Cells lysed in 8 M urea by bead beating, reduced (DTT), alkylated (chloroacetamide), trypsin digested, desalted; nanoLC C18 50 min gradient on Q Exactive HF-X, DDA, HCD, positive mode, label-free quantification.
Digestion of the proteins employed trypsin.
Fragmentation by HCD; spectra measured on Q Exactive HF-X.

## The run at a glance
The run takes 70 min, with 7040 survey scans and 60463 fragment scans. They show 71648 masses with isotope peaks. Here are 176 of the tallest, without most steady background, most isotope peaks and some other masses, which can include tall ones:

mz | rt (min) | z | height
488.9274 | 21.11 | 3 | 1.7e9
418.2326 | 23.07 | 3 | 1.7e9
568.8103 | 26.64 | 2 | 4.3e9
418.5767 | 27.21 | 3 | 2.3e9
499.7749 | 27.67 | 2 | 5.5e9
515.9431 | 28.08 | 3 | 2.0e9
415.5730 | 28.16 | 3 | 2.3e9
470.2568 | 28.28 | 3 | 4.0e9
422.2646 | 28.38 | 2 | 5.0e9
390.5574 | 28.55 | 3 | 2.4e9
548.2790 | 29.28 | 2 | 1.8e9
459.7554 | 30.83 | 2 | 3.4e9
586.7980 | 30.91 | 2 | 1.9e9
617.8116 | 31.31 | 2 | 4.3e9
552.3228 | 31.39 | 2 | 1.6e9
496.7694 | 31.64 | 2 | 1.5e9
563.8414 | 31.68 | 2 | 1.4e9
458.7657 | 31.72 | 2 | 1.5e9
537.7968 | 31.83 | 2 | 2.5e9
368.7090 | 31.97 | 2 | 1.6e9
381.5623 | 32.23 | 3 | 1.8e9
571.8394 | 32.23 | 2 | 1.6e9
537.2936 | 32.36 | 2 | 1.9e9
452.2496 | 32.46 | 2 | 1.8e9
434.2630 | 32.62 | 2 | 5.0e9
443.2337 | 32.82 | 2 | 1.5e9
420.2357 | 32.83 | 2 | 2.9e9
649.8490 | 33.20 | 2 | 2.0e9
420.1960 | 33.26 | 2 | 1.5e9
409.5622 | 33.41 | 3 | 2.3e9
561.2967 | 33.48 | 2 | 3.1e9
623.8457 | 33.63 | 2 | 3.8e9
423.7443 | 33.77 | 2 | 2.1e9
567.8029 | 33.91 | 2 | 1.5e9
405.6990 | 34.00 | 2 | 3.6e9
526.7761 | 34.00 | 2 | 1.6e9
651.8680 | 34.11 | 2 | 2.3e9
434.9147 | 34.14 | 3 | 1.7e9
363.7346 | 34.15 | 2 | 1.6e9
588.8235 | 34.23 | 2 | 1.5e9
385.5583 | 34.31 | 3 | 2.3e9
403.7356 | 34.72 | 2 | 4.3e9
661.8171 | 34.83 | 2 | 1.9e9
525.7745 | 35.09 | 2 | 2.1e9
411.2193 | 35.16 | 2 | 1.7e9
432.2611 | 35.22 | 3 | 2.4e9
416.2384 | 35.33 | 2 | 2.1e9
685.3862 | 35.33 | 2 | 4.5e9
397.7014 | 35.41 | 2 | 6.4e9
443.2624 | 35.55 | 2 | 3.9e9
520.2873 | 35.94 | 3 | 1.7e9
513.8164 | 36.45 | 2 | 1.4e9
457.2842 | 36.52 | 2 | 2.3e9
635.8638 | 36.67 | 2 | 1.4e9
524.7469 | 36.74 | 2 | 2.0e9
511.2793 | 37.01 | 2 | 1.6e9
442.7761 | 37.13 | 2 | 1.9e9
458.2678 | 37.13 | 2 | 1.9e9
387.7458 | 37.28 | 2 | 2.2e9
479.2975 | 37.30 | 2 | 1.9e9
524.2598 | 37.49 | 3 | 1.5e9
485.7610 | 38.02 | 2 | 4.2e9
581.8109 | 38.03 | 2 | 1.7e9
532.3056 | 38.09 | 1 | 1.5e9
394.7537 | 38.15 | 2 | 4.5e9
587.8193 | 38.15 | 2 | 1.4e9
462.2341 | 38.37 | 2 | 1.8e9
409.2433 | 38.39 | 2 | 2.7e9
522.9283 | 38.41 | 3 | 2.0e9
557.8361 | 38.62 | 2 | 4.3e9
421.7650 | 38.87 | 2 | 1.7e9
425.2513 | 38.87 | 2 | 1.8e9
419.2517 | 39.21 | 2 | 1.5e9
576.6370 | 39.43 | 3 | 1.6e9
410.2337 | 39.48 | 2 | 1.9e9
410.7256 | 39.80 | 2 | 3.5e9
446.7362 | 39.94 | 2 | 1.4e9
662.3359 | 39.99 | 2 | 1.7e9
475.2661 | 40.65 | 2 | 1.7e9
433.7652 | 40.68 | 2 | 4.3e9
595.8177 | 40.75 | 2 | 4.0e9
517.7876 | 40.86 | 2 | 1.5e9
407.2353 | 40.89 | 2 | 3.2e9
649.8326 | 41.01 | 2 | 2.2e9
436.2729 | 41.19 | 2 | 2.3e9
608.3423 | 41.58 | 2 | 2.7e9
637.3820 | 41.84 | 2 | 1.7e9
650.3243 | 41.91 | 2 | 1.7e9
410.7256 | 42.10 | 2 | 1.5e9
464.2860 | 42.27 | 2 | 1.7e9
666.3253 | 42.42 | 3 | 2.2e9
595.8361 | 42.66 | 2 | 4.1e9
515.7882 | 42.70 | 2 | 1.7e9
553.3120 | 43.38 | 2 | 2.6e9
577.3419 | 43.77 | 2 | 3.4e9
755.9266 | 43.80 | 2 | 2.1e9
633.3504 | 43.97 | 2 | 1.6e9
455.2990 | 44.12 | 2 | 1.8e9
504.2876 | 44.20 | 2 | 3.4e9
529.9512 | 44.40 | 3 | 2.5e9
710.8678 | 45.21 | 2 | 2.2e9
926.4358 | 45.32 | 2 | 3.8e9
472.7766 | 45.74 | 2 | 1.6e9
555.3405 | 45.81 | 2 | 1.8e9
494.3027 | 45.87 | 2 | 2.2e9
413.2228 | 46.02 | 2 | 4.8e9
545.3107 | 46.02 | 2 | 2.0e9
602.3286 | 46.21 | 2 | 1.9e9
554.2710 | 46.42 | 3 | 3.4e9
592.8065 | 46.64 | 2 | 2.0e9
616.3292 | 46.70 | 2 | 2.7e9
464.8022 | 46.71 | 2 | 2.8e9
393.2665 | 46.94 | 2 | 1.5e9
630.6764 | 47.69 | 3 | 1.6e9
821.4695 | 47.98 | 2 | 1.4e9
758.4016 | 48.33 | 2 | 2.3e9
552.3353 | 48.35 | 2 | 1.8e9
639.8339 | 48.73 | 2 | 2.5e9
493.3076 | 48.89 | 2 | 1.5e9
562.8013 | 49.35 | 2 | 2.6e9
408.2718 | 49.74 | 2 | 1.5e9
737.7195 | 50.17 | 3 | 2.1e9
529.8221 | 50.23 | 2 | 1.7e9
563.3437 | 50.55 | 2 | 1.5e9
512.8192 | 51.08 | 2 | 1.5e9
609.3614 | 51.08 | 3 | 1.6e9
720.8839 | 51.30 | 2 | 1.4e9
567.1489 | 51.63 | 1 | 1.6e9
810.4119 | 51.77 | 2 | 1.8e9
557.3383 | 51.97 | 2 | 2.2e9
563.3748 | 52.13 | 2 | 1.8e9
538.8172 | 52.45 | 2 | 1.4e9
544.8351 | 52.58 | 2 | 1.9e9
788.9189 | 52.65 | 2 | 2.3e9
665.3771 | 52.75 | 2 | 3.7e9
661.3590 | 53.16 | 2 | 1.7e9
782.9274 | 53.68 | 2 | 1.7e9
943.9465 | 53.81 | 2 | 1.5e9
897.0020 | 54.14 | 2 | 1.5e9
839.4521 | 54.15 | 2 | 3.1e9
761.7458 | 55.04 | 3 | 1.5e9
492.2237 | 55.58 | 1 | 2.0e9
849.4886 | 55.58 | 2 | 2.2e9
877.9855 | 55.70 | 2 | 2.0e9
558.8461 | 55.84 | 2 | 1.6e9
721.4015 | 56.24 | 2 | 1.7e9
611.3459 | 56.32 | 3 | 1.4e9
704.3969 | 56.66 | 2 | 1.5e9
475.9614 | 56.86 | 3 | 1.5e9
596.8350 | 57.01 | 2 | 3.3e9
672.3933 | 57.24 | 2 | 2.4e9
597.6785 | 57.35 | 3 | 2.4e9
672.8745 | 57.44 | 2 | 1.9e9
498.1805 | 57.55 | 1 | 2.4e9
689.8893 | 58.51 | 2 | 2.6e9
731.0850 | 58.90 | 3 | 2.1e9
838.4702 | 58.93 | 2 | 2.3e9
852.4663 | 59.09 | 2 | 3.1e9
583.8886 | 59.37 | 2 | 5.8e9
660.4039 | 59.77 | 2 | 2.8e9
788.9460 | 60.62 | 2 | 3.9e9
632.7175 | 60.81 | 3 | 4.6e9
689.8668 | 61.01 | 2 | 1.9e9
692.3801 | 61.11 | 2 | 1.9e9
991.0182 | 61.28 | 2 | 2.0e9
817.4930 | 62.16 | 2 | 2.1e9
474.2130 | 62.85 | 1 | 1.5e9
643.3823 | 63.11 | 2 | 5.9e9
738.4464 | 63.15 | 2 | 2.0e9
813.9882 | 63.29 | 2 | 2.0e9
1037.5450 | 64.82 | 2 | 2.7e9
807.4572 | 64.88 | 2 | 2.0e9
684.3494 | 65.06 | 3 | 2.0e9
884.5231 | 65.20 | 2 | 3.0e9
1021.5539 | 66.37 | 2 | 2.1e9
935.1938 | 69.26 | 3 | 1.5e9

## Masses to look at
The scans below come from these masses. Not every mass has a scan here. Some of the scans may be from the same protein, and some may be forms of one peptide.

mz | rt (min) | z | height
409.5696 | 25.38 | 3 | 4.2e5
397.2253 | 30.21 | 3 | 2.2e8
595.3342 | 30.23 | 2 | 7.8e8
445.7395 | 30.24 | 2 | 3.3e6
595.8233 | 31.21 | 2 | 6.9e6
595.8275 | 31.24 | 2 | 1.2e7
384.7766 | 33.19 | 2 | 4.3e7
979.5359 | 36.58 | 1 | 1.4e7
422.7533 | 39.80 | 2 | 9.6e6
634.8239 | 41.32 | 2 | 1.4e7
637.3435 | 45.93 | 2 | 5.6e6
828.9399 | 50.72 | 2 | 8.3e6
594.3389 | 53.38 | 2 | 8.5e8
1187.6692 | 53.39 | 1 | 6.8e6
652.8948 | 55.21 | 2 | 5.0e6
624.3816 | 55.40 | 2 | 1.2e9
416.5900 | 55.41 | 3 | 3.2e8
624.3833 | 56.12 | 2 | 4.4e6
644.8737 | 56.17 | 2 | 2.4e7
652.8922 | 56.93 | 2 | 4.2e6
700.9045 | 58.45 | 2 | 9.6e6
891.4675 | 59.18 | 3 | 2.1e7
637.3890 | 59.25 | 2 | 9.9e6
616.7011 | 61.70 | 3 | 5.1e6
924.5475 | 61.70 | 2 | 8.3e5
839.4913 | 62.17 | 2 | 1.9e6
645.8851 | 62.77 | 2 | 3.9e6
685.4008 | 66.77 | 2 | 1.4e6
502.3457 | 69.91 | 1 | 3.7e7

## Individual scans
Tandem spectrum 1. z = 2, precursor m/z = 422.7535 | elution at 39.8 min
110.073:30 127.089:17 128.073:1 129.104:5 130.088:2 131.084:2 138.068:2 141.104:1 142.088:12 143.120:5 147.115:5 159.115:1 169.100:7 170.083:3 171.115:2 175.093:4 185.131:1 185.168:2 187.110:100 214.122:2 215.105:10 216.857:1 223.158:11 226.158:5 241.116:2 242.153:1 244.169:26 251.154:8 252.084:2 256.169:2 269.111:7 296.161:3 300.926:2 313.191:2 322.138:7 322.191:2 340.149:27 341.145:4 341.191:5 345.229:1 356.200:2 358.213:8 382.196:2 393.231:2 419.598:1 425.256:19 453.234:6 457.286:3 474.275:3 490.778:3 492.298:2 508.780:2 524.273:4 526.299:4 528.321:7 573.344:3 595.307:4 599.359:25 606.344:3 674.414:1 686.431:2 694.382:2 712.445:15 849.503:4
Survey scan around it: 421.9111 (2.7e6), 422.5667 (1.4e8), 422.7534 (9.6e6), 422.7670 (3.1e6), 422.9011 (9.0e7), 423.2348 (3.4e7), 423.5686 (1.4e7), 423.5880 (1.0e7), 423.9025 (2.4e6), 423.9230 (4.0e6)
Proposed peptide: SALVEGLR
Confidence: 50%
Other candidates: MAIQRPK with an M+1 precursor (prob. 5%)
More than one sequence is compatible with the scan.
Peak identities, taking the likeliest candidate: 131.08 a2, 244.17 a3, 345.23 y3, 474.28 y4, 573.34 y5, 686.43 y6

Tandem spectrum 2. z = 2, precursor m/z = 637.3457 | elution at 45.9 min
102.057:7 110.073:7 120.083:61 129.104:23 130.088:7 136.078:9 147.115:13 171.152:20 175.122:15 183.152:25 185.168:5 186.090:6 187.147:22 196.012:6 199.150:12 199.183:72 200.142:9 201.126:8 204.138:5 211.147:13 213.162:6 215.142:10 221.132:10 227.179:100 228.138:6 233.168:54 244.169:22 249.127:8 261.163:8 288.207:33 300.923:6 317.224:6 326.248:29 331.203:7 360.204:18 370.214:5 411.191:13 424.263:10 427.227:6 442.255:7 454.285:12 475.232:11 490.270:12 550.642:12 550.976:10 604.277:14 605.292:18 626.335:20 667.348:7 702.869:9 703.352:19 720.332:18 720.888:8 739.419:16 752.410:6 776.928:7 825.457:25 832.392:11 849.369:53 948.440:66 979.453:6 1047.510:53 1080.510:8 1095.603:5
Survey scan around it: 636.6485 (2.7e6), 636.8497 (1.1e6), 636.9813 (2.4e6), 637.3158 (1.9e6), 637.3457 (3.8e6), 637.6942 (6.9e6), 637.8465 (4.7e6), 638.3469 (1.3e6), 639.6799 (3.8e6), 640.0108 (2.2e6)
Proposed peptide: LLVVEDDSDLR
Confidence: 99%
Peak identities: 102.06 imm(E), 175.12 y1, 199.18 a2, 227.18 b2, 288.21 y2, 326.25 b3, 490.27 y4, 605.29 y5, 720.33 y6, 849.37 y7, 948.44 y8, 1047.51 y9
Looks chimeric with: FIPLTDKNELLGDHAVK (3+, m/z 637.36): 147.12 y1, 261.16 b2, 317.22 y3, 454.29 y4, 626.34 y6, 739.42 y7

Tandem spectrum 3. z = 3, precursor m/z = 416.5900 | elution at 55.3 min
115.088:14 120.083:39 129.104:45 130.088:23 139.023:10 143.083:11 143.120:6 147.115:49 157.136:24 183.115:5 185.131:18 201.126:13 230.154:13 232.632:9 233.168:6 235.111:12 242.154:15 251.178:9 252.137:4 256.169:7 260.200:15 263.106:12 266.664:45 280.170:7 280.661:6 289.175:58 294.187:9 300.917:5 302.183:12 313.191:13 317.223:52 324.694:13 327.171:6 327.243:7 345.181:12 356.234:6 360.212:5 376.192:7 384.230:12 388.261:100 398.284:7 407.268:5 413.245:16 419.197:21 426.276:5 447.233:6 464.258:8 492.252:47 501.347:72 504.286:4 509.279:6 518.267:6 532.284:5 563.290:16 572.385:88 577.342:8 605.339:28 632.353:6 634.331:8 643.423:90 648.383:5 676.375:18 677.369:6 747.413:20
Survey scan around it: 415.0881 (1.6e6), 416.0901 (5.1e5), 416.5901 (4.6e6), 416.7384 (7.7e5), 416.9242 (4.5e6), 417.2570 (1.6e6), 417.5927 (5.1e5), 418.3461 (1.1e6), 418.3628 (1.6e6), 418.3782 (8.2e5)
Proposed peptide: TKDFIAALAGLK
Confidence: 99%
Peak identities: 115.09 AA-CO internal, 120.08 imm(F), 129.10 y1-H2O, 130.09 y1-NH3, 143.08 AA internal, 147.12 y1, 157.14 IA-CO internal, 185.13 IA internal, 230.15 b2, 235.11 DF-CO internal, 242.15 LAG internal, 251.18 y5^2+, 256.17 IAA internal, 260.20 y2, 263.11 DF internal, 313.19 ALAG internal, 317.22 y3, 327.17 b3-H2O, 345.18 b3, 376.19 DFI internal, 388.26 y4, 447.23 DFIA internal, 464.26 a4, 492.25 b4, 501.35 y5, 504.29 KDFI internal, 572.39 y6, 577.34 a5, 605.34 b5, 643.42 y7, 648.38 a6, 676.38 b6, 747.41 b7

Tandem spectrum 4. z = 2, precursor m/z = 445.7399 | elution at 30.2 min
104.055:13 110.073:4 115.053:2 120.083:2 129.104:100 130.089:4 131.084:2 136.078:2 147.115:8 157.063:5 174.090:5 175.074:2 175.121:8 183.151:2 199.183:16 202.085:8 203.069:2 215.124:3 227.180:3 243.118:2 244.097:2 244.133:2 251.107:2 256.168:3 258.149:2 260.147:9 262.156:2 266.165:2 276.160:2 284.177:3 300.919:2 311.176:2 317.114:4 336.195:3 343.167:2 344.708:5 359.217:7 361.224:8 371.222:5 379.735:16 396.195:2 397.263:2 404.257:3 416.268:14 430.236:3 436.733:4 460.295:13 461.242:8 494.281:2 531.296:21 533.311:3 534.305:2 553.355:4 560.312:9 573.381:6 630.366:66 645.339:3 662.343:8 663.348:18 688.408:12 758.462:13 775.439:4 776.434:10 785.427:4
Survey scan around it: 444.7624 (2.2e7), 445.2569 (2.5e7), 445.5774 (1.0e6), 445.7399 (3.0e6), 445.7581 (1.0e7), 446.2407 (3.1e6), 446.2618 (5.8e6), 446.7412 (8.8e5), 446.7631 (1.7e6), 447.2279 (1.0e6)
Proposed peptide: SDKVANEK
Confidence: 80%
Peak identities: 129.10 y1-H2O, 130.09 y1-NH3, 147.12 y1, 175.07 a2, 203.07 b2, 258.15 y2-H2O, 276.16 y2, 336.20 y6-NH3^2+, 344.71 y6^2+, 430.24 b4, 436.73 precursor-H2O^2+, 461.24 y4, 560.31 y5, 688.41 y6, 785.43 y7-H2O

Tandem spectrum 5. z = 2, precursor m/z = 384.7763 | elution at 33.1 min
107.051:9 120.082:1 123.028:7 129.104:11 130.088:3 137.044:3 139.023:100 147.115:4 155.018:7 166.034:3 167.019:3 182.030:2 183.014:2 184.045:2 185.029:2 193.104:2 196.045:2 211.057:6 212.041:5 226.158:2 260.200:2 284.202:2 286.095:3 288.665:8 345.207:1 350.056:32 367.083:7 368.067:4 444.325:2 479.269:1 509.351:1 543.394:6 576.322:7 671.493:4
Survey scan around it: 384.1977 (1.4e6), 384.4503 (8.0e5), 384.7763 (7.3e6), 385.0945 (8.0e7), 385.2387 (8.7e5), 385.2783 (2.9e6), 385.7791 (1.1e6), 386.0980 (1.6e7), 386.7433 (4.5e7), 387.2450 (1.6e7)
Proposed peptide: PKVALLK
Confidence: 90%
Peak identities: 129.10 y1-H2O, 130.09 y1-NH3, 147.12 y1, 226.16 b2, 260.20 y2, 444.33 y4, 509.35 b5, 543.39 y5, 671.49 y6

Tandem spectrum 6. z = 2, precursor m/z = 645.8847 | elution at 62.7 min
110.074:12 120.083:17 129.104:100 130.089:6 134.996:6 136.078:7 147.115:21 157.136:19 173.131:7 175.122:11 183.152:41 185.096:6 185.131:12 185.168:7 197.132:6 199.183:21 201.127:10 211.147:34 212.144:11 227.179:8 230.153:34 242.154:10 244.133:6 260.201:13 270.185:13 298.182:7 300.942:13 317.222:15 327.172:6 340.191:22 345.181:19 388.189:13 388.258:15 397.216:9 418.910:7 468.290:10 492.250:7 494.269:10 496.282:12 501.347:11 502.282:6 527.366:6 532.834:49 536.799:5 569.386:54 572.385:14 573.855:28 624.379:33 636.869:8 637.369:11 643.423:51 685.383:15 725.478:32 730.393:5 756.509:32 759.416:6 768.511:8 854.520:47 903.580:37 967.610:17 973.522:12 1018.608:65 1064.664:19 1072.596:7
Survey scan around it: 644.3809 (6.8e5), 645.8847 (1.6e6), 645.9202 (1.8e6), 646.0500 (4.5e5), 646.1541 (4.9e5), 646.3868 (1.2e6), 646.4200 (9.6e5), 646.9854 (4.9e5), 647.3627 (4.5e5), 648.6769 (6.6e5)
Compared with scan 3, the neutral mass is about 43.01 Da heavier. Recurring here: scan 3's y1, y2, y3, y4, y5, y6 and y7. Shifted by that mass: scan 3's b3 to 388.19.
Proposed peptide: (+43.01)-TKDFIAALAGLK
Confidence: 90%
Peak identities: 120.08 imm(F), 129.10 y1-H2O, 130.09 y1-NH3, 147.12 y1, 242.15 LAG internal, 260.20 y2, 317.22 y3, 388.19 b3, 388.26 y4, 501.35 y5, 572.39 y6, 573.86 y11^2+, 637.37 precursor-NH3^2+, 643.42 y7, 756.51 y8, 903.58 y9, 1018.61 y10

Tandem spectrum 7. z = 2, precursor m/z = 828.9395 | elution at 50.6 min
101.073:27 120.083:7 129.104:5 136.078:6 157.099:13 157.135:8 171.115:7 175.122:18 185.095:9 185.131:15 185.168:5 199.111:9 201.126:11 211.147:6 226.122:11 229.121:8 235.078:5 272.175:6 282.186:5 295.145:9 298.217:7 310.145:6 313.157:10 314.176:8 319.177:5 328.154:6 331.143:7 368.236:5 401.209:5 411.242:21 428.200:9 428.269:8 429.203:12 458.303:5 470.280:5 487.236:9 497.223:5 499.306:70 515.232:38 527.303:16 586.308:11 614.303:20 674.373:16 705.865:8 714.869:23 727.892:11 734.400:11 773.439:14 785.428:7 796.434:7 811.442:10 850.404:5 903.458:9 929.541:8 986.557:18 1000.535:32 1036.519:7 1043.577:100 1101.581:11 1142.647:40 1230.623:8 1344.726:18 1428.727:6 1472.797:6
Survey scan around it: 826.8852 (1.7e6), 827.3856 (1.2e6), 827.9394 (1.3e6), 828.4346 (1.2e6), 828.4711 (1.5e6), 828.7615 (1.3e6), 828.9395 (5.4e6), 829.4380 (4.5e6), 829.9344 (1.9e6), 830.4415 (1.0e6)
Proposed peptide: SPQW(+15.99)VGGGVVFGPTPR
Confidence: 90%
Peak identities: 101.07 imm(Q), 120.08 imm(F), 157.10 a2, 171.12 PT-CO internal, 175.12 y1, 185.10 b2, 199.11 PT internal, 226.12 PQ internal, 272.18 y2, 295.15 b3-H2O, 313.16 b3, 331.14 QW(+15.99) internal, 428.20 PQW(+15.99) internal, 470.28 y4, 487.24 a4, 497.22 b4-H2O, 515.23 b4, 527.30 y5, 586.31 a5, 614.30 b5, 674.37 y6, 727.89 y14-H2O^2+, 773.44 y7, 785.43 y15^2+, 929.54 y9, 986.56 y10, 1043.58 y11, 1142.65 y12, 1344.73 y13, 1472.80 y14

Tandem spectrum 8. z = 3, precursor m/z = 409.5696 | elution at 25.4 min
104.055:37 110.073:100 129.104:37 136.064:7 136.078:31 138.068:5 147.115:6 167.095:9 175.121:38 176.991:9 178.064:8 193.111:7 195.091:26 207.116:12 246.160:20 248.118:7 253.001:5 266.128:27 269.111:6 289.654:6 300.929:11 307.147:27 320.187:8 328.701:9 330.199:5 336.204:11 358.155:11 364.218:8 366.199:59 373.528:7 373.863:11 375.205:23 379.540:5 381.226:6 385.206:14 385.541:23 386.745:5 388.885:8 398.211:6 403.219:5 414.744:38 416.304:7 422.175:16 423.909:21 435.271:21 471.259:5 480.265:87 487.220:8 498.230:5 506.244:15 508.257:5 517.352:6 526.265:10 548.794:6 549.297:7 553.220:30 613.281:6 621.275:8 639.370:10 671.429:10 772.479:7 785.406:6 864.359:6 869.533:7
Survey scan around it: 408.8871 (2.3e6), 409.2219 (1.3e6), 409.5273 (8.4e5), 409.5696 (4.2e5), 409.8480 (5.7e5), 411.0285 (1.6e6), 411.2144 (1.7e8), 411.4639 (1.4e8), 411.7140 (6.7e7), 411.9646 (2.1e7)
Proposed peptide: YGHPTGPTLKR
Confidence: 90%
Peak identities: 110.07 imm(H), 136.08 imm(Y), 175.12 y1, 307.15 b6^2+, 336.20 y9^3+, 358.16 b3, 386.75 y7^2+, 416.30 y3, 435.27 y8^2+, 517.35 y4, 613.28 b6, 671.43 y6, 772.48 y7, 869.53 y8

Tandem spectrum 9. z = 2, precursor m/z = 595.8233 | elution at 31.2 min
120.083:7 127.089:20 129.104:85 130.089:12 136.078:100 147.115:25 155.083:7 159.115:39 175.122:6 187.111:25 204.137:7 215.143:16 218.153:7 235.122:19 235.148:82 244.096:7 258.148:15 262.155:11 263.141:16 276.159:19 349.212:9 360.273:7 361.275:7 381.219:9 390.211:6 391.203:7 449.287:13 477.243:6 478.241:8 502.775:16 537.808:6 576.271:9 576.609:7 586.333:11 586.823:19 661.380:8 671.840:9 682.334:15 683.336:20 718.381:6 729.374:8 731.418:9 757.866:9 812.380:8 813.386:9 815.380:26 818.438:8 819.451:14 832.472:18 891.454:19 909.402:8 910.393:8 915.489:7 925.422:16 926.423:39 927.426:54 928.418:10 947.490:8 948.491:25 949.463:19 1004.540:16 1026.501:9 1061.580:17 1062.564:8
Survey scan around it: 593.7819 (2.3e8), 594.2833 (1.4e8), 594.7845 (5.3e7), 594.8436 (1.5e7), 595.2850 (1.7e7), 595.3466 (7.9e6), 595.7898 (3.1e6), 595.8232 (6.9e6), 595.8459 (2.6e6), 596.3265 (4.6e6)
Proposed peptide: SVLSDKVAN(+0.98)EK
Confidence: 45%
Peak identities: 129.10 y1-H2O, 130.09 y1-NH3, 147.12 y1, 159.12 a2, 187.11 b2, 258.15 y2-H2O, 276.16 y2, 502.78 y9^2+, 586.82 precursor-H2O^2+, 891.45 y8, 915.49 b9, 1004.54 y9

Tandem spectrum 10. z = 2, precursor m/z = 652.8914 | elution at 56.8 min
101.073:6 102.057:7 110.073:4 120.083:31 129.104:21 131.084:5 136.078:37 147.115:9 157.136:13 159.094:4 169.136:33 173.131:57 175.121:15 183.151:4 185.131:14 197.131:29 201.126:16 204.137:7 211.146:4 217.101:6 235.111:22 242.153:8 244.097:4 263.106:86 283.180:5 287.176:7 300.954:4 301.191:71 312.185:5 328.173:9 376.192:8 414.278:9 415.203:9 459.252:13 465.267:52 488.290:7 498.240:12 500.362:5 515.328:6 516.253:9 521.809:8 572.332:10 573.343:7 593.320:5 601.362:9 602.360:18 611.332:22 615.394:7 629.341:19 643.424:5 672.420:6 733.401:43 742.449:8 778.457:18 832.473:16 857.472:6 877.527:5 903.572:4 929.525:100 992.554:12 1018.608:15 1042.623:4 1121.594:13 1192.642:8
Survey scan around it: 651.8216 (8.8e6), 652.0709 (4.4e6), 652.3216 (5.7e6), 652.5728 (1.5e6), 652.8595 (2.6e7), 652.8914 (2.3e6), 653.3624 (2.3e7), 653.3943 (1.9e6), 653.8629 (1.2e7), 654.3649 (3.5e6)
Proposed peptide: TK(+57.02)DFIAALAGLK
Confidence: 35%
Peak identities: 120.08 imm(F), 129.10 y1-H2O, 147.12 y1, 287.18 b2, 602.36 y11^2+, 643.42 y7, 733.40 b6, 903.57 y9, 1018.61 y10

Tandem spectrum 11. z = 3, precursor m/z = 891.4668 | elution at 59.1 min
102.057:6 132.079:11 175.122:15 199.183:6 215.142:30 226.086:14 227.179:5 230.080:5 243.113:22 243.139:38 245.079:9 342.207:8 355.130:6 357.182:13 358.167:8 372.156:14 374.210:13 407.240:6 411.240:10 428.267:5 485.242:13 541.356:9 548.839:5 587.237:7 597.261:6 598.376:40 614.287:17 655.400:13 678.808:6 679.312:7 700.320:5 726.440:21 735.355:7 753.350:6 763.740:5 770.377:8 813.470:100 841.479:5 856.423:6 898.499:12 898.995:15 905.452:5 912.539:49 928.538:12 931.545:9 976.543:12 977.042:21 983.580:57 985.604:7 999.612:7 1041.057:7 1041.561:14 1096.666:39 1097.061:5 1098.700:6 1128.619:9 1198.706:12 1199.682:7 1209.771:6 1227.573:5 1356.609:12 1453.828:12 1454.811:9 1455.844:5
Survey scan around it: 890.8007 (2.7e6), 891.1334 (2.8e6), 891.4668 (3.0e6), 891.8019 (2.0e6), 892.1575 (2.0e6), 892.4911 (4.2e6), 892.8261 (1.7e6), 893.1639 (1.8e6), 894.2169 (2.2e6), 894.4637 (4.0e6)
Proposed peptide: IENQEGVDNIDEILKISDGLMVAR with an M+1 precursor
Confidence: 60%
Other candidates: IENQEGVDN(+0.98)IDEILKISDGLMVAR (prob. 20%)
The extra dalton could be deamidation or an isotope peak.
Peak identities, taking the likeliest candidate: 102.06 imm(E), 175.12 y1, 215.14 a2, 243.14 b2, 357.18 b3, 485.24 b4, 597.26 b5-NH3, 614.29 b5, 753.35 b7-NH3, 770.38 b7, 1227.57 b11, 1356.61 b12

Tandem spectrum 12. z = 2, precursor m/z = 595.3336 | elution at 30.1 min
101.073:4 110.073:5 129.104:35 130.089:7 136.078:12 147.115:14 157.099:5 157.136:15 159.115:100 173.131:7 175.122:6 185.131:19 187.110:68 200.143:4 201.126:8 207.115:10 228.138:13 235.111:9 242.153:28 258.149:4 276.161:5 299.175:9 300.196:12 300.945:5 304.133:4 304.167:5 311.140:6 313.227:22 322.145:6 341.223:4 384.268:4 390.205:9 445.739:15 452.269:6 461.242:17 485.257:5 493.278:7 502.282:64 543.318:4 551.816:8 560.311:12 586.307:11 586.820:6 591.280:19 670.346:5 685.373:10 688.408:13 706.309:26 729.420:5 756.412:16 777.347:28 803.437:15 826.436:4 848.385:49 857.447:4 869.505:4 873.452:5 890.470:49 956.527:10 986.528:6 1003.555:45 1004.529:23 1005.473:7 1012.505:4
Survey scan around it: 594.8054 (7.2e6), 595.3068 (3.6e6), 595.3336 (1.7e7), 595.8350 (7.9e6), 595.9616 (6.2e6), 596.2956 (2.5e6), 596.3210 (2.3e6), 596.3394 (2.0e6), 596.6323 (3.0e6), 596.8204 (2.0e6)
Proposed peptide: SVLSDKVANEK
Confidence: 99%
Peak identities: 129.10 y1-H2O, 130.09 y1-NH3, 147.12 y1, 159.12 a2, 173.13 LS-CO internal, 187.11 b2, 201.13 LS internal, 258.15 y2-H2O, 276.16 y2, 300.20 b3, 390.21 y3, 445.74 y8^2+, 461.24 y4, 493.28 y9-H2O^2+, 502.28 y9^2+, 551.82 y10^2+, 560.31 y5, 586.82 precursor-NH3^2+, 688.41 y6, 729.42 b7, 803.44 y7, 873.45 y8-NH3, 890.47 y8, 986.53 y9-NH3, 1003.56 y9
Looks chimeric with: EAQSSTGIGEGVAM(+15.99)PHAK (3+, m/z 595.96): 452.27 y4, 670.35 y6, 826.44 y8, 1012.51 y10

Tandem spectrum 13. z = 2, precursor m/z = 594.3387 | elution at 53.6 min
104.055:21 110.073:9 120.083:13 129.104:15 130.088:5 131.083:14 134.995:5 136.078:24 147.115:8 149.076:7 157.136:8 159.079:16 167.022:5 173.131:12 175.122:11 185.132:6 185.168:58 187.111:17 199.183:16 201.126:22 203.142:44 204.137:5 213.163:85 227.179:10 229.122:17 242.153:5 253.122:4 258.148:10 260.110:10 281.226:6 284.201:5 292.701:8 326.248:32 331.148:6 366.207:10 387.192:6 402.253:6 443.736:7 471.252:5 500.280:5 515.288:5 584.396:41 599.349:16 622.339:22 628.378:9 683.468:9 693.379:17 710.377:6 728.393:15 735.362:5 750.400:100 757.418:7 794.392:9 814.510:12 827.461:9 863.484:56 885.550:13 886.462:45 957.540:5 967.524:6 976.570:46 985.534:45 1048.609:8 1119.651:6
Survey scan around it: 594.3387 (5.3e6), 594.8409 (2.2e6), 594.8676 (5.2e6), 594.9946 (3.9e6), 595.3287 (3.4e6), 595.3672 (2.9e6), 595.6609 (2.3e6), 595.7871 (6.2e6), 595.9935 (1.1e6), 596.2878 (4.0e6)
Proposed peptide: SAVEKIEEVLA
Confidence: 99%
Peak identities: 131.08 a2, 159.08 b2, 185.13 y2-H2O, 203.14 y2, 258.15 b3, 284.20 y3-H2O, 387.19 b4, 443.74 b8^2+, 515.29 b5, 628.38 b6, 757.42 b7, 886.46 b8, 957.54 a9, 967.52 b9-H2O, 985.53 b9

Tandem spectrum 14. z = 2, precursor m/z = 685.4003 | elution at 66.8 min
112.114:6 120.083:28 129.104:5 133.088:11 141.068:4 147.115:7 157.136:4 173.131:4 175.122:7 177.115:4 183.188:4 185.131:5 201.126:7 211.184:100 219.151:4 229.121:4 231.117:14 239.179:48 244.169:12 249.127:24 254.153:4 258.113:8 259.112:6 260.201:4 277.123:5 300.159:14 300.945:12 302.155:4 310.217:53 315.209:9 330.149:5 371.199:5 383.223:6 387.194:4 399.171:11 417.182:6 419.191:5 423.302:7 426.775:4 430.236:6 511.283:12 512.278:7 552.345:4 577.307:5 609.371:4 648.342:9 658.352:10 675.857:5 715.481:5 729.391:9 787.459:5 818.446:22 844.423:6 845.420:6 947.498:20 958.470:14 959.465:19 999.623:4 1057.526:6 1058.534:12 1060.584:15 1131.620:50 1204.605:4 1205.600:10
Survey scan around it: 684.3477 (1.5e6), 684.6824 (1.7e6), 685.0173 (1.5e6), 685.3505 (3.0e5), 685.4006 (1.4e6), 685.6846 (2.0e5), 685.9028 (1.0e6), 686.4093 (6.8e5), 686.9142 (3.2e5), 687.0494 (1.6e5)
Proposed peptide: (+26.02)-LVALEGLAFDAPK
Confidence: 85%
Peak identities: 112.11 a1, 120.08 imm(F), 129.10 y1-H2O, 147.12 y1, 157.14 AL-CO internal, 185.13 AL internal, 211.18 a2, 239.18 b2, 244.17 y2, 300.16 LEG internal, 310.22 b3, 315.21 y3, 371.20 ALEG internal, 423.30 b4, 430.24 y4, 552.35 b5, 577.31 y5, 609.37 b6, 648.34 y6, 818.45 y8, 947.50 y9, 1060.58 y10, 1131.62 y11

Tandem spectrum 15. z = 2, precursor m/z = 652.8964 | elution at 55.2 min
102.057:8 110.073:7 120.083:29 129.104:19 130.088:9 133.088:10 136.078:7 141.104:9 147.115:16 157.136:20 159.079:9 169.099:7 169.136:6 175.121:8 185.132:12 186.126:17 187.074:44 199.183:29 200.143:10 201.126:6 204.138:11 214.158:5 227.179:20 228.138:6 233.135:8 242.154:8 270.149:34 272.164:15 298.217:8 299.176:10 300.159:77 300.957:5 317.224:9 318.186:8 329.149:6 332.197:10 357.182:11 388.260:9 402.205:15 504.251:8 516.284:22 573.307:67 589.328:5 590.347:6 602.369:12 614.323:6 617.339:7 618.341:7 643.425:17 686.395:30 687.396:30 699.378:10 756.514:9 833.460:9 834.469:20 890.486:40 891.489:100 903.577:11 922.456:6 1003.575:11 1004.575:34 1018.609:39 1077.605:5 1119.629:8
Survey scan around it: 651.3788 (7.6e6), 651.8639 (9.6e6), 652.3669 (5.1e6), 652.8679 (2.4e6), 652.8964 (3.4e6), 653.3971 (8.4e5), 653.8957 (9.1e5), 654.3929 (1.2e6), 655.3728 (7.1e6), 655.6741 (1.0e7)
Against scan 3, the neutral mass is about 57.03 Da heavier. Recurring here: scan 3's y1, y3, y4 and y7. Moved by the same mass: that scan's b3 to 402.21.
Proposed peptide: TK(+57.02)DFIAALAGLK
Confidence: 50%
Other candidates: (+57.02)-TKDFIAALAGLK (prob. 25%)
Same sequence; the site is what is uncertain.
Peak identities, taking the likeliest candidate: 120.08 imm(F), 129.10 y1-H2O, 130.09 y1-NH3, 147.12 y1, 270.15 b2-NH3, 317.22 y3, 388.26 y4, 402.21 b3, 602.37 y11^2+, 643.43 y7, 756.51 y8, 903.58 y9, 1018.61 y10

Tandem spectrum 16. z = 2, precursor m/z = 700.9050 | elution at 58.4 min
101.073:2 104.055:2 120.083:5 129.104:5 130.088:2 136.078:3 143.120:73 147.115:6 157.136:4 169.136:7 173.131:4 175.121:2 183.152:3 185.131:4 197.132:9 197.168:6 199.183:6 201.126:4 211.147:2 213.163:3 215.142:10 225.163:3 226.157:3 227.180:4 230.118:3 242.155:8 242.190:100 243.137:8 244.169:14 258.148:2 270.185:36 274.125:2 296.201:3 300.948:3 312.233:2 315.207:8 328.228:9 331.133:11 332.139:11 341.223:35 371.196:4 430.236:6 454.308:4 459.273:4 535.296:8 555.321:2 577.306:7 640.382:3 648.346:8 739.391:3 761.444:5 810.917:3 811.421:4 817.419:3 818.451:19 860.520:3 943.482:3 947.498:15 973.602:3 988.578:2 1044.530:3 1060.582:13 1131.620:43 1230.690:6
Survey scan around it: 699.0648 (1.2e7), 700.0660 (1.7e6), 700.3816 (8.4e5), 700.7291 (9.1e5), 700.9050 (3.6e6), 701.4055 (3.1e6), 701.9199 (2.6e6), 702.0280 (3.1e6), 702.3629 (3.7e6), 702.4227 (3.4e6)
Compared with scan 14, the neutral mass is about 31.01 Da heavier. Recurring here: that scan's y3, y4, y5, y6, y8, y9, y10 and y11. Moved by the same mass: that scan's b2 to 270.19, b3 to 341.22, b4 to 454.31, b6 to 640.38.
Proposed peptide: (+57.02)-LVALEGLAFDAPK
Confidence: 85%
Peak identities: 120.08 imm(F), 129.10 y1-H2O, 130.09 y1-NH3, 143.12 a1, 147.12 y1, 157.14 AL-CO internal, 185.13 AL internal, 215.14 LE-CO internal, 226.16 y2-H2O, 242.16 GLA internal, 242.19 a2, 243.14 LE internal, 244.17 y2, 270.19 b2, 315.21 y3, 341.22 b3, 371.20 ALEG internal, 430.24 y4, 454.31 b4, 577.31 y5, 640.38 b6, 648.35 y6, 818.45 y8, 947.50 y9, 1060.58 y10, 1131.62 y11, 1230.69 y12

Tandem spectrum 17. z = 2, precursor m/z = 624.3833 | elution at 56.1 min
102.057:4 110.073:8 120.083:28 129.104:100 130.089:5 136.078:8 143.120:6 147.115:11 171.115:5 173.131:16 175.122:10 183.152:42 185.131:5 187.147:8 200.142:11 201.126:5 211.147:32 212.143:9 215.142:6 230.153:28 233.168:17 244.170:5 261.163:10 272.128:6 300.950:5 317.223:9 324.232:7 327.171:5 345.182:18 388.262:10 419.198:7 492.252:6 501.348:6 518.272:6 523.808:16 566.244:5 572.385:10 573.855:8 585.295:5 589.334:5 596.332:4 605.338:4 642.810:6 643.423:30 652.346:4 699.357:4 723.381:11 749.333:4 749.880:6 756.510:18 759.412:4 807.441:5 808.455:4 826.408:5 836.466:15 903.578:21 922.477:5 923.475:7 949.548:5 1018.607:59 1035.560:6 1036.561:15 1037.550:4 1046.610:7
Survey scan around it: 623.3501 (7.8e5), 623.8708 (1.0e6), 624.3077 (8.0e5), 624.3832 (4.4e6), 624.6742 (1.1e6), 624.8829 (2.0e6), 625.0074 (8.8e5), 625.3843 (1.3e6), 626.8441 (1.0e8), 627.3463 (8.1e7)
Same neutral mass as scan 3, at another charge. Recurring here: scan 3's b4, b5, y1, y3, y4, y5, y6 and y7.
Proposed peptide: TKDFIAALAGLK
Confidence: 99%
Peak identities: 120.08 imm(F), 129.10 y1-H2O, 130.09 y1-NH3, 147.12 y1, 212.14 b2-H2O, 230.15 b2, 317.22 y3, 327.17 b3-H2O, 345.18 b3, 388.26 y4, 492.25 b4, 501.35 y5, 572.39 y6, 573.86 y11^2+, 605.34 b5, 643.42 y7, 756.51 y8, 903.58 y9, 1018.61 y10

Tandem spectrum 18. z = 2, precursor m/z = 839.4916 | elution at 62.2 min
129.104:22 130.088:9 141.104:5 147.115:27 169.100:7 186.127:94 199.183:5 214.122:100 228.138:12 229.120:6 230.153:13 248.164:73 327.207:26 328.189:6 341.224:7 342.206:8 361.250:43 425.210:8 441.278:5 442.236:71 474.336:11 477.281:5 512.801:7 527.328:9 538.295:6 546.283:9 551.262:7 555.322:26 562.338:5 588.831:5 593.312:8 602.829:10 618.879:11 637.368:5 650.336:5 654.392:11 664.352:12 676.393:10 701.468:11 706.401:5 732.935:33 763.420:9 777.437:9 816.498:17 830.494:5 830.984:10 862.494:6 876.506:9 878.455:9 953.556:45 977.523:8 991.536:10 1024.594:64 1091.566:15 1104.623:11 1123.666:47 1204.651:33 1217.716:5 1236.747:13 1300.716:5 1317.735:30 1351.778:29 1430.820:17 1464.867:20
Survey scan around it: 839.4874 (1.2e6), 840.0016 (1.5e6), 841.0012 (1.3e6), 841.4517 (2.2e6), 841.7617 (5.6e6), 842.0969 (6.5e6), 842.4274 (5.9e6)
Proposed peptide: NVLDIVAHDNLIITK
Confidence: 99%
Peak identities: 129.10 y1-H2O, 130.09 y1-NH3, 147.12 y1, 186.13 a2, 214.12 b2, 228.14 NL internal, 229.12 LD internal, 230.15 y2-H2O, 248.16 y2, 327.21 b3, 328.19 VLD internal, 341.22 NLI internal, 342.21 LDI internal, 361.25 y3, 425.21 b4-NH3, 441.28 VLDI internal, 442.24 b4, 474.34 y4, 477.28 y8^2+, 512.80 y9^2+, 527.33 a5, 538.30 b5-NH3, 546.28 b10^2+, 555.32 b5, 562.34 y10^2+, 602.83 b11^2+, 618.88 y11^2+, 637.37 b6-NH3, 654.39 b6, 676.39 y12^2+, 701.47 y6, 732.94 y13^2+, 816.50 y7, 830.49 precursor-H2O^2+, 830.98 precursor-NH3^2+, 862.49 b8, 953.56 y8, 977.52 b9, 1024.59 y9, 1091.57 b10, 1123.67 y10, 1204.65 b11, 1236.75 y11, 1300.72 b12-NH3, 1317.74 b12, 1351.78 y12, 1430.82 b13, 1464.87 y13

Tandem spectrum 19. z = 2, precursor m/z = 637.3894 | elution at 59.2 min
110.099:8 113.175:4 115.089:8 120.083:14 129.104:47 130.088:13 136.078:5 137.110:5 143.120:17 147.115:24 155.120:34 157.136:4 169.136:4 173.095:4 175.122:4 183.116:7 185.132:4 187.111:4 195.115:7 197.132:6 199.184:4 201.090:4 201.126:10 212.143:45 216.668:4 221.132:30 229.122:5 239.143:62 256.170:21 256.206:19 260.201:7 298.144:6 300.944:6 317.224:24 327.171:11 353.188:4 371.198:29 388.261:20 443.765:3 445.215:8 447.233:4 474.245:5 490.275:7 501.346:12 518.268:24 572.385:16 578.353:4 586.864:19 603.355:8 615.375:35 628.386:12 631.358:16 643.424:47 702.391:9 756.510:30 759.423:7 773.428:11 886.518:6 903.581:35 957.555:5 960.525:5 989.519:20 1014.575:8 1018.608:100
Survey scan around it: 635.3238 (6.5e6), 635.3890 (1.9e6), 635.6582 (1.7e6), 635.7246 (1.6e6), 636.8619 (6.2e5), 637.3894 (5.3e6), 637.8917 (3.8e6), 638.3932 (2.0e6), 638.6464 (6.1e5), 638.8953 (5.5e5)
Compared with scan 17, this peptide measures about 26.01 Da heavier. Shared peaks include scan 17's y3, y4, y5, y6, y7, y8, y9 and y10. Shifted by that mass: scan 17's b2 to 256.17, b3 to 371.20, b4 to 518.27, b5 to 631.36.
Proposed peptide: (+26.02)-TKDFIAALAGLK
Confidence: 85%
Peak identities: 120.08 imm(F), 129.10 y1-H2O, 130.09 y1-NH3, 147.12 y1, 157.14 IA-CO internal, 185.13 IA internal, 239.14 b2-NH3, 256.17 b2, 260.20 y2, 317.22 y3, 353.19 b3-H2O, 371.20 b3, 388.26 y4, 443.77 b8^2+, 447.23 DFIA internal, 490.28 a4, 501.35 y5, 518.27 b4, 572.39 y6, 603.36 a5, 628.39 precursor-H2O^2+, 631.36 b5, 643.42 y7, 702.39 b6, 756.51 y8, 773.43 b7, 886.52 b8, 903.58 y9, 957.56 b9, 1014.58 b10, 1018.61 y10

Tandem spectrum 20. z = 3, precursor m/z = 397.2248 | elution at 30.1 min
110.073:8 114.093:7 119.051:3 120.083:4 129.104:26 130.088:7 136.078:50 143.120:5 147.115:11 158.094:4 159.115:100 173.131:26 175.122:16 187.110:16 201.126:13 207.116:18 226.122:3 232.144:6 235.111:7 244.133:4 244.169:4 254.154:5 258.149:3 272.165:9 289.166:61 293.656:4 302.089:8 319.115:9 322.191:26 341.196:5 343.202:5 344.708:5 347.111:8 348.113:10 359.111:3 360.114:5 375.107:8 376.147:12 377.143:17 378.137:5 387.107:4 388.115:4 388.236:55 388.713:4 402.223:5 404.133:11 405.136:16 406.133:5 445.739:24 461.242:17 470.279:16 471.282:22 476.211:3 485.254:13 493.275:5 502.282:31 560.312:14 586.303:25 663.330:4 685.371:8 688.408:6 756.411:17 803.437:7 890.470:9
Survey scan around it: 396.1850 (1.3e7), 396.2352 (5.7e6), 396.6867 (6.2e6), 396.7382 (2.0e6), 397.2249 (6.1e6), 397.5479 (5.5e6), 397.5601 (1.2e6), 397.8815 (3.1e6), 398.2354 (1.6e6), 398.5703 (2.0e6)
Same neutral mass as scan 12, in a different charge state and at about the same time. Shared peaks include scan 12's y1, y4, y5, y6, y7, y8, y8^2+ and y9^2+.
Proposed peptide: SVLSDKVANEK
Confidence: 99%
Peak identities: 129.10 y1-H2O, 130.09 y1-NH3, 147.12 y1, 159.12 a2, 187.11 b2, 258.15 y2-H2O, 343.20 DKV internal, 344.71 y6^2+, 402.22 y7^2+, 445.74 y8^2+, 461.24 y4, 493.28 y9-H2O^2+, 502.28 y9^2+, 560.31 y5, 688.41 y6, 803.44 y7, 890.47 y8

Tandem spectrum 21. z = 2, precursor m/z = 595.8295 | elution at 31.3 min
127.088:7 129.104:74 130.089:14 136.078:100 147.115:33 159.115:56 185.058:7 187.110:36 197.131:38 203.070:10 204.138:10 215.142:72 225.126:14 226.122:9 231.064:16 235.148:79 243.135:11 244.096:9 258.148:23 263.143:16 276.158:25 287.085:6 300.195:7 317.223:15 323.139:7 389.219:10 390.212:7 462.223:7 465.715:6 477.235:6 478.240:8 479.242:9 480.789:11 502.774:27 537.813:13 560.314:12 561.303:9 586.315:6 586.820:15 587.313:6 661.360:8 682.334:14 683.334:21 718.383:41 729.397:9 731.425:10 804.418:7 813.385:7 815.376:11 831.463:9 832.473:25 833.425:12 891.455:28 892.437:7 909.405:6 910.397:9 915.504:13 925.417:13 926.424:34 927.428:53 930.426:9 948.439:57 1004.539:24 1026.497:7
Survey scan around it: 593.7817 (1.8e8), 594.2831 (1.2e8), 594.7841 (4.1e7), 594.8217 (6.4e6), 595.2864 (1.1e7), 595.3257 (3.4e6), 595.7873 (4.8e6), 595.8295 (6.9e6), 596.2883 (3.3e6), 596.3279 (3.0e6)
Compared with scan 12, the neutral mass is about 0.99 Da heavier. Shared peaks include that scan's b2, b3, y1 and y2. Shifted by that mass, divided by the ion's charge: that scan's y4 to 462.22, y7 to 804.42, y8 to 891.46, y9 to 1004.54, y9^2+ to 502.77.
Proposed peptide: SVLSDKVAN(+0.98)EK
Confidence: 98%
Peak identities: 129.10 y1-H2O, 130.09 y1-NH3, 147.12 y1, 159.12 a2, 187.11 b2, 258.15 y2-H2O, 276.16 y2, 300.20 b3, 462.22 y4, 502.77 y9^2+, 586.82 precursor-H2O^2+, 587.31 precursor-NH3^2+, 804.42 y7, 891.46 y8, 1004.54 y9

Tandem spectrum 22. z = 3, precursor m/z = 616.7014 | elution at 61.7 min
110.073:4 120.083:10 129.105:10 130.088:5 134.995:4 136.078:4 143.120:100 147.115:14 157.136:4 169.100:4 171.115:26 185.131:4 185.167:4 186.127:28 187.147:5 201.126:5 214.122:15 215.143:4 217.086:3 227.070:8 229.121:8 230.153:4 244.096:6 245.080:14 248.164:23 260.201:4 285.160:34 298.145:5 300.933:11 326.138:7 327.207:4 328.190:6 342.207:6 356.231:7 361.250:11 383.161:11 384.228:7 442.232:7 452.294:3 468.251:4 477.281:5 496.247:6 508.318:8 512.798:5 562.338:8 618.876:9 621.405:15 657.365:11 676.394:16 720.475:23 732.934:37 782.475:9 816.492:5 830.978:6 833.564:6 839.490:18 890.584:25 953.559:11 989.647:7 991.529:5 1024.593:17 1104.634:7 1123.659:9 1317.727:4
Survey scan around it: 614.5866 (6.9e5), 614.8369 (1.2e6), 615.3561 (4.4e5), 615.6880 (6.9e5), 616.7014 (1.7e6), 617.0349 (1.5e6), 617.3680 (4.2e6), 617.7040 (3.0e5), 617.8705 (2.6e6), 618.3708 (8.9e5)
Compared with scan 18, the neutral mass is about 170.11 Da heavier. The peaks in common include that scan's y8^2+, y9, y9^2+, y10, y10^2+, y11^2+, y12^2+ and y13^2+. Moved by the same mass: that scan's b2 to 384.23 (b4 here).
Proposed peptide: GINVLDIVAHDNLIITK
Confidence: 99%
Peak identities: 110.07 imm(H), 129.11 y1-H2O, 130.09 y1-NH3, 143.12 a2, 147.12 y1, 171.12 b2, 186.13 NV-CO internal, 187.15 IT-CO internal, 201.13 LD-CO internal, 214.12 NV internal, 215.14 IT internal, 229.12 LD internal, 230.15 y2-H2O, 248.16 y2, 285.16 b3, 327.21 INV internal, 328.19 VLD internal, 342.21 LDI internal, 356.23 a4, 361.25 y3, 384.23 b4, 477.28 y8^2+, 512.80 y9^2+, 562.34 y10^2+, 618.88 y11^2+, 676.39 y12^2+, 732.93 y13^2+, 782.48 y14^2+, 816.49 y7, 830.98 y15-NH3^2+, 839.49 y15^2+, 953.56 y8, 1024.59 y9, 1123.66 y10

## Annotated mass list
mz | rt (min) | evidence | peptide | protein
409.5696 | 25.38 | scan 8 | YGHPTGPTLKR | MBL fold metallo-hydrolase (A0A1D2LHJ4)
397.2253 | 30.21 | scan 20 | SVLSDKVANEK | rplD
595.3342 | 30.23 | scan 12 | SVLSDKVANEK | rplD
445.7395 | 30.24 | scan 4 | SDKVANEK (uncertain) | rplD, if the peptide is right
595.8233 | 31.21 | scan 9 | SVLSDKVAN(+0.98)EK (only a guess) | rplD, if the peptide is right
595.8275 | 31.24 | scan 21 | SVLSDKVAN(+0.98)EK | rplD
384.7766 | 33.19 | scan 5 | PKVALLK | rplD
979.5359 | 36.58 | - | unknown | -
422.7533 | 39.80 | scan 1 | SALVEGLR (uncertain) | DNA-binding response regulator (A0A1D2L6E0), if the peptide is right
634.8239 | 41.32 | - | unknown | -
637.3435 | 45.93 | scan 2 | LLVVEDDSDLR | DNA-binding response regulator (A0A1D2L6E0)
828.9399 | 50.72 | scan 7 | SPQW(+15.99)VGGGVVFGPTPR | rplD
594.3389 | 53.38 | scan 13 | SAVEKIEEVLA | rplD
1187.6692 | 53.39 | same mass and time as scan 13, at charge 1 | SAVEKIEEVLA | rplD
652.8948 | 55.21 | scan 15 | TK(+57.02)DFIAALAGLK (uncertain) | rplD, if the peptide is right
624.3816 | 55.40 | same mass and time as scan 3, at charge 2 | TKDFIAALAGLK | rplD
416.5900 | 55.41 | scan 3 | TKDFIAALAGLK | rplD
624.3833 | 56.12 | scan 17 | TKDFIAALAGLK | rplD
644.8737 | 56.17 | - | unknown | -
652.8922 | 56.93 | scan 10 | TK(+57.02)DFIAALAGLK (only a guess) | rplD, if the peptide is right
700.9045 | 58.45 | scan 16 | (+57.02)-LVALEGLAFDAPK | rplD
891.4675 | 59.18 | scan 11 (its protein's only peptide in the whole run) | IENQEGVDNIDEILKISDGLMVAR with an M+1 precursor (uncertain) | pyk, if the peptide is right (rests on one peptide)
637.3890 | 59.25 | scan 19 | (+26.02)-TKDFIAALAGLK | rplD
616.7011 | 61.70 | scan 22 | GINVLDIVAHDNLIITK | rplD
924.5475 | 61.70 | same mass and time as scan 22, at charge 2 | GINVLDIVAHDNLIITK | rplD
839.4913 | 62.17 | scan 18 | NVLDIVAHDNLIITK | rplD
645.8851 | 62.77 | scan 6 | (+43.01)-TKDFIAALAGLK | rplD
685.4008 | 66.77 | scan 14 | (+26.02)-LVALEGLAFDAPK | rplD
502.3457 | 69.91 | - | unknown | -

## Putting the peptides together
- Scans 3, 5, 6, 7, 12, 13, 14, 16, 17, 18, 19, 20, 21 and 22: 8 peptides of Large ribosomal subunit protein uL4 (rplD, A0A1D2KCZ3). These scans cover residues 2-8, 80-95, 112-147 and 180-207 of its 207 residues. Scans 4, 9, 10 and 15 may belong here too.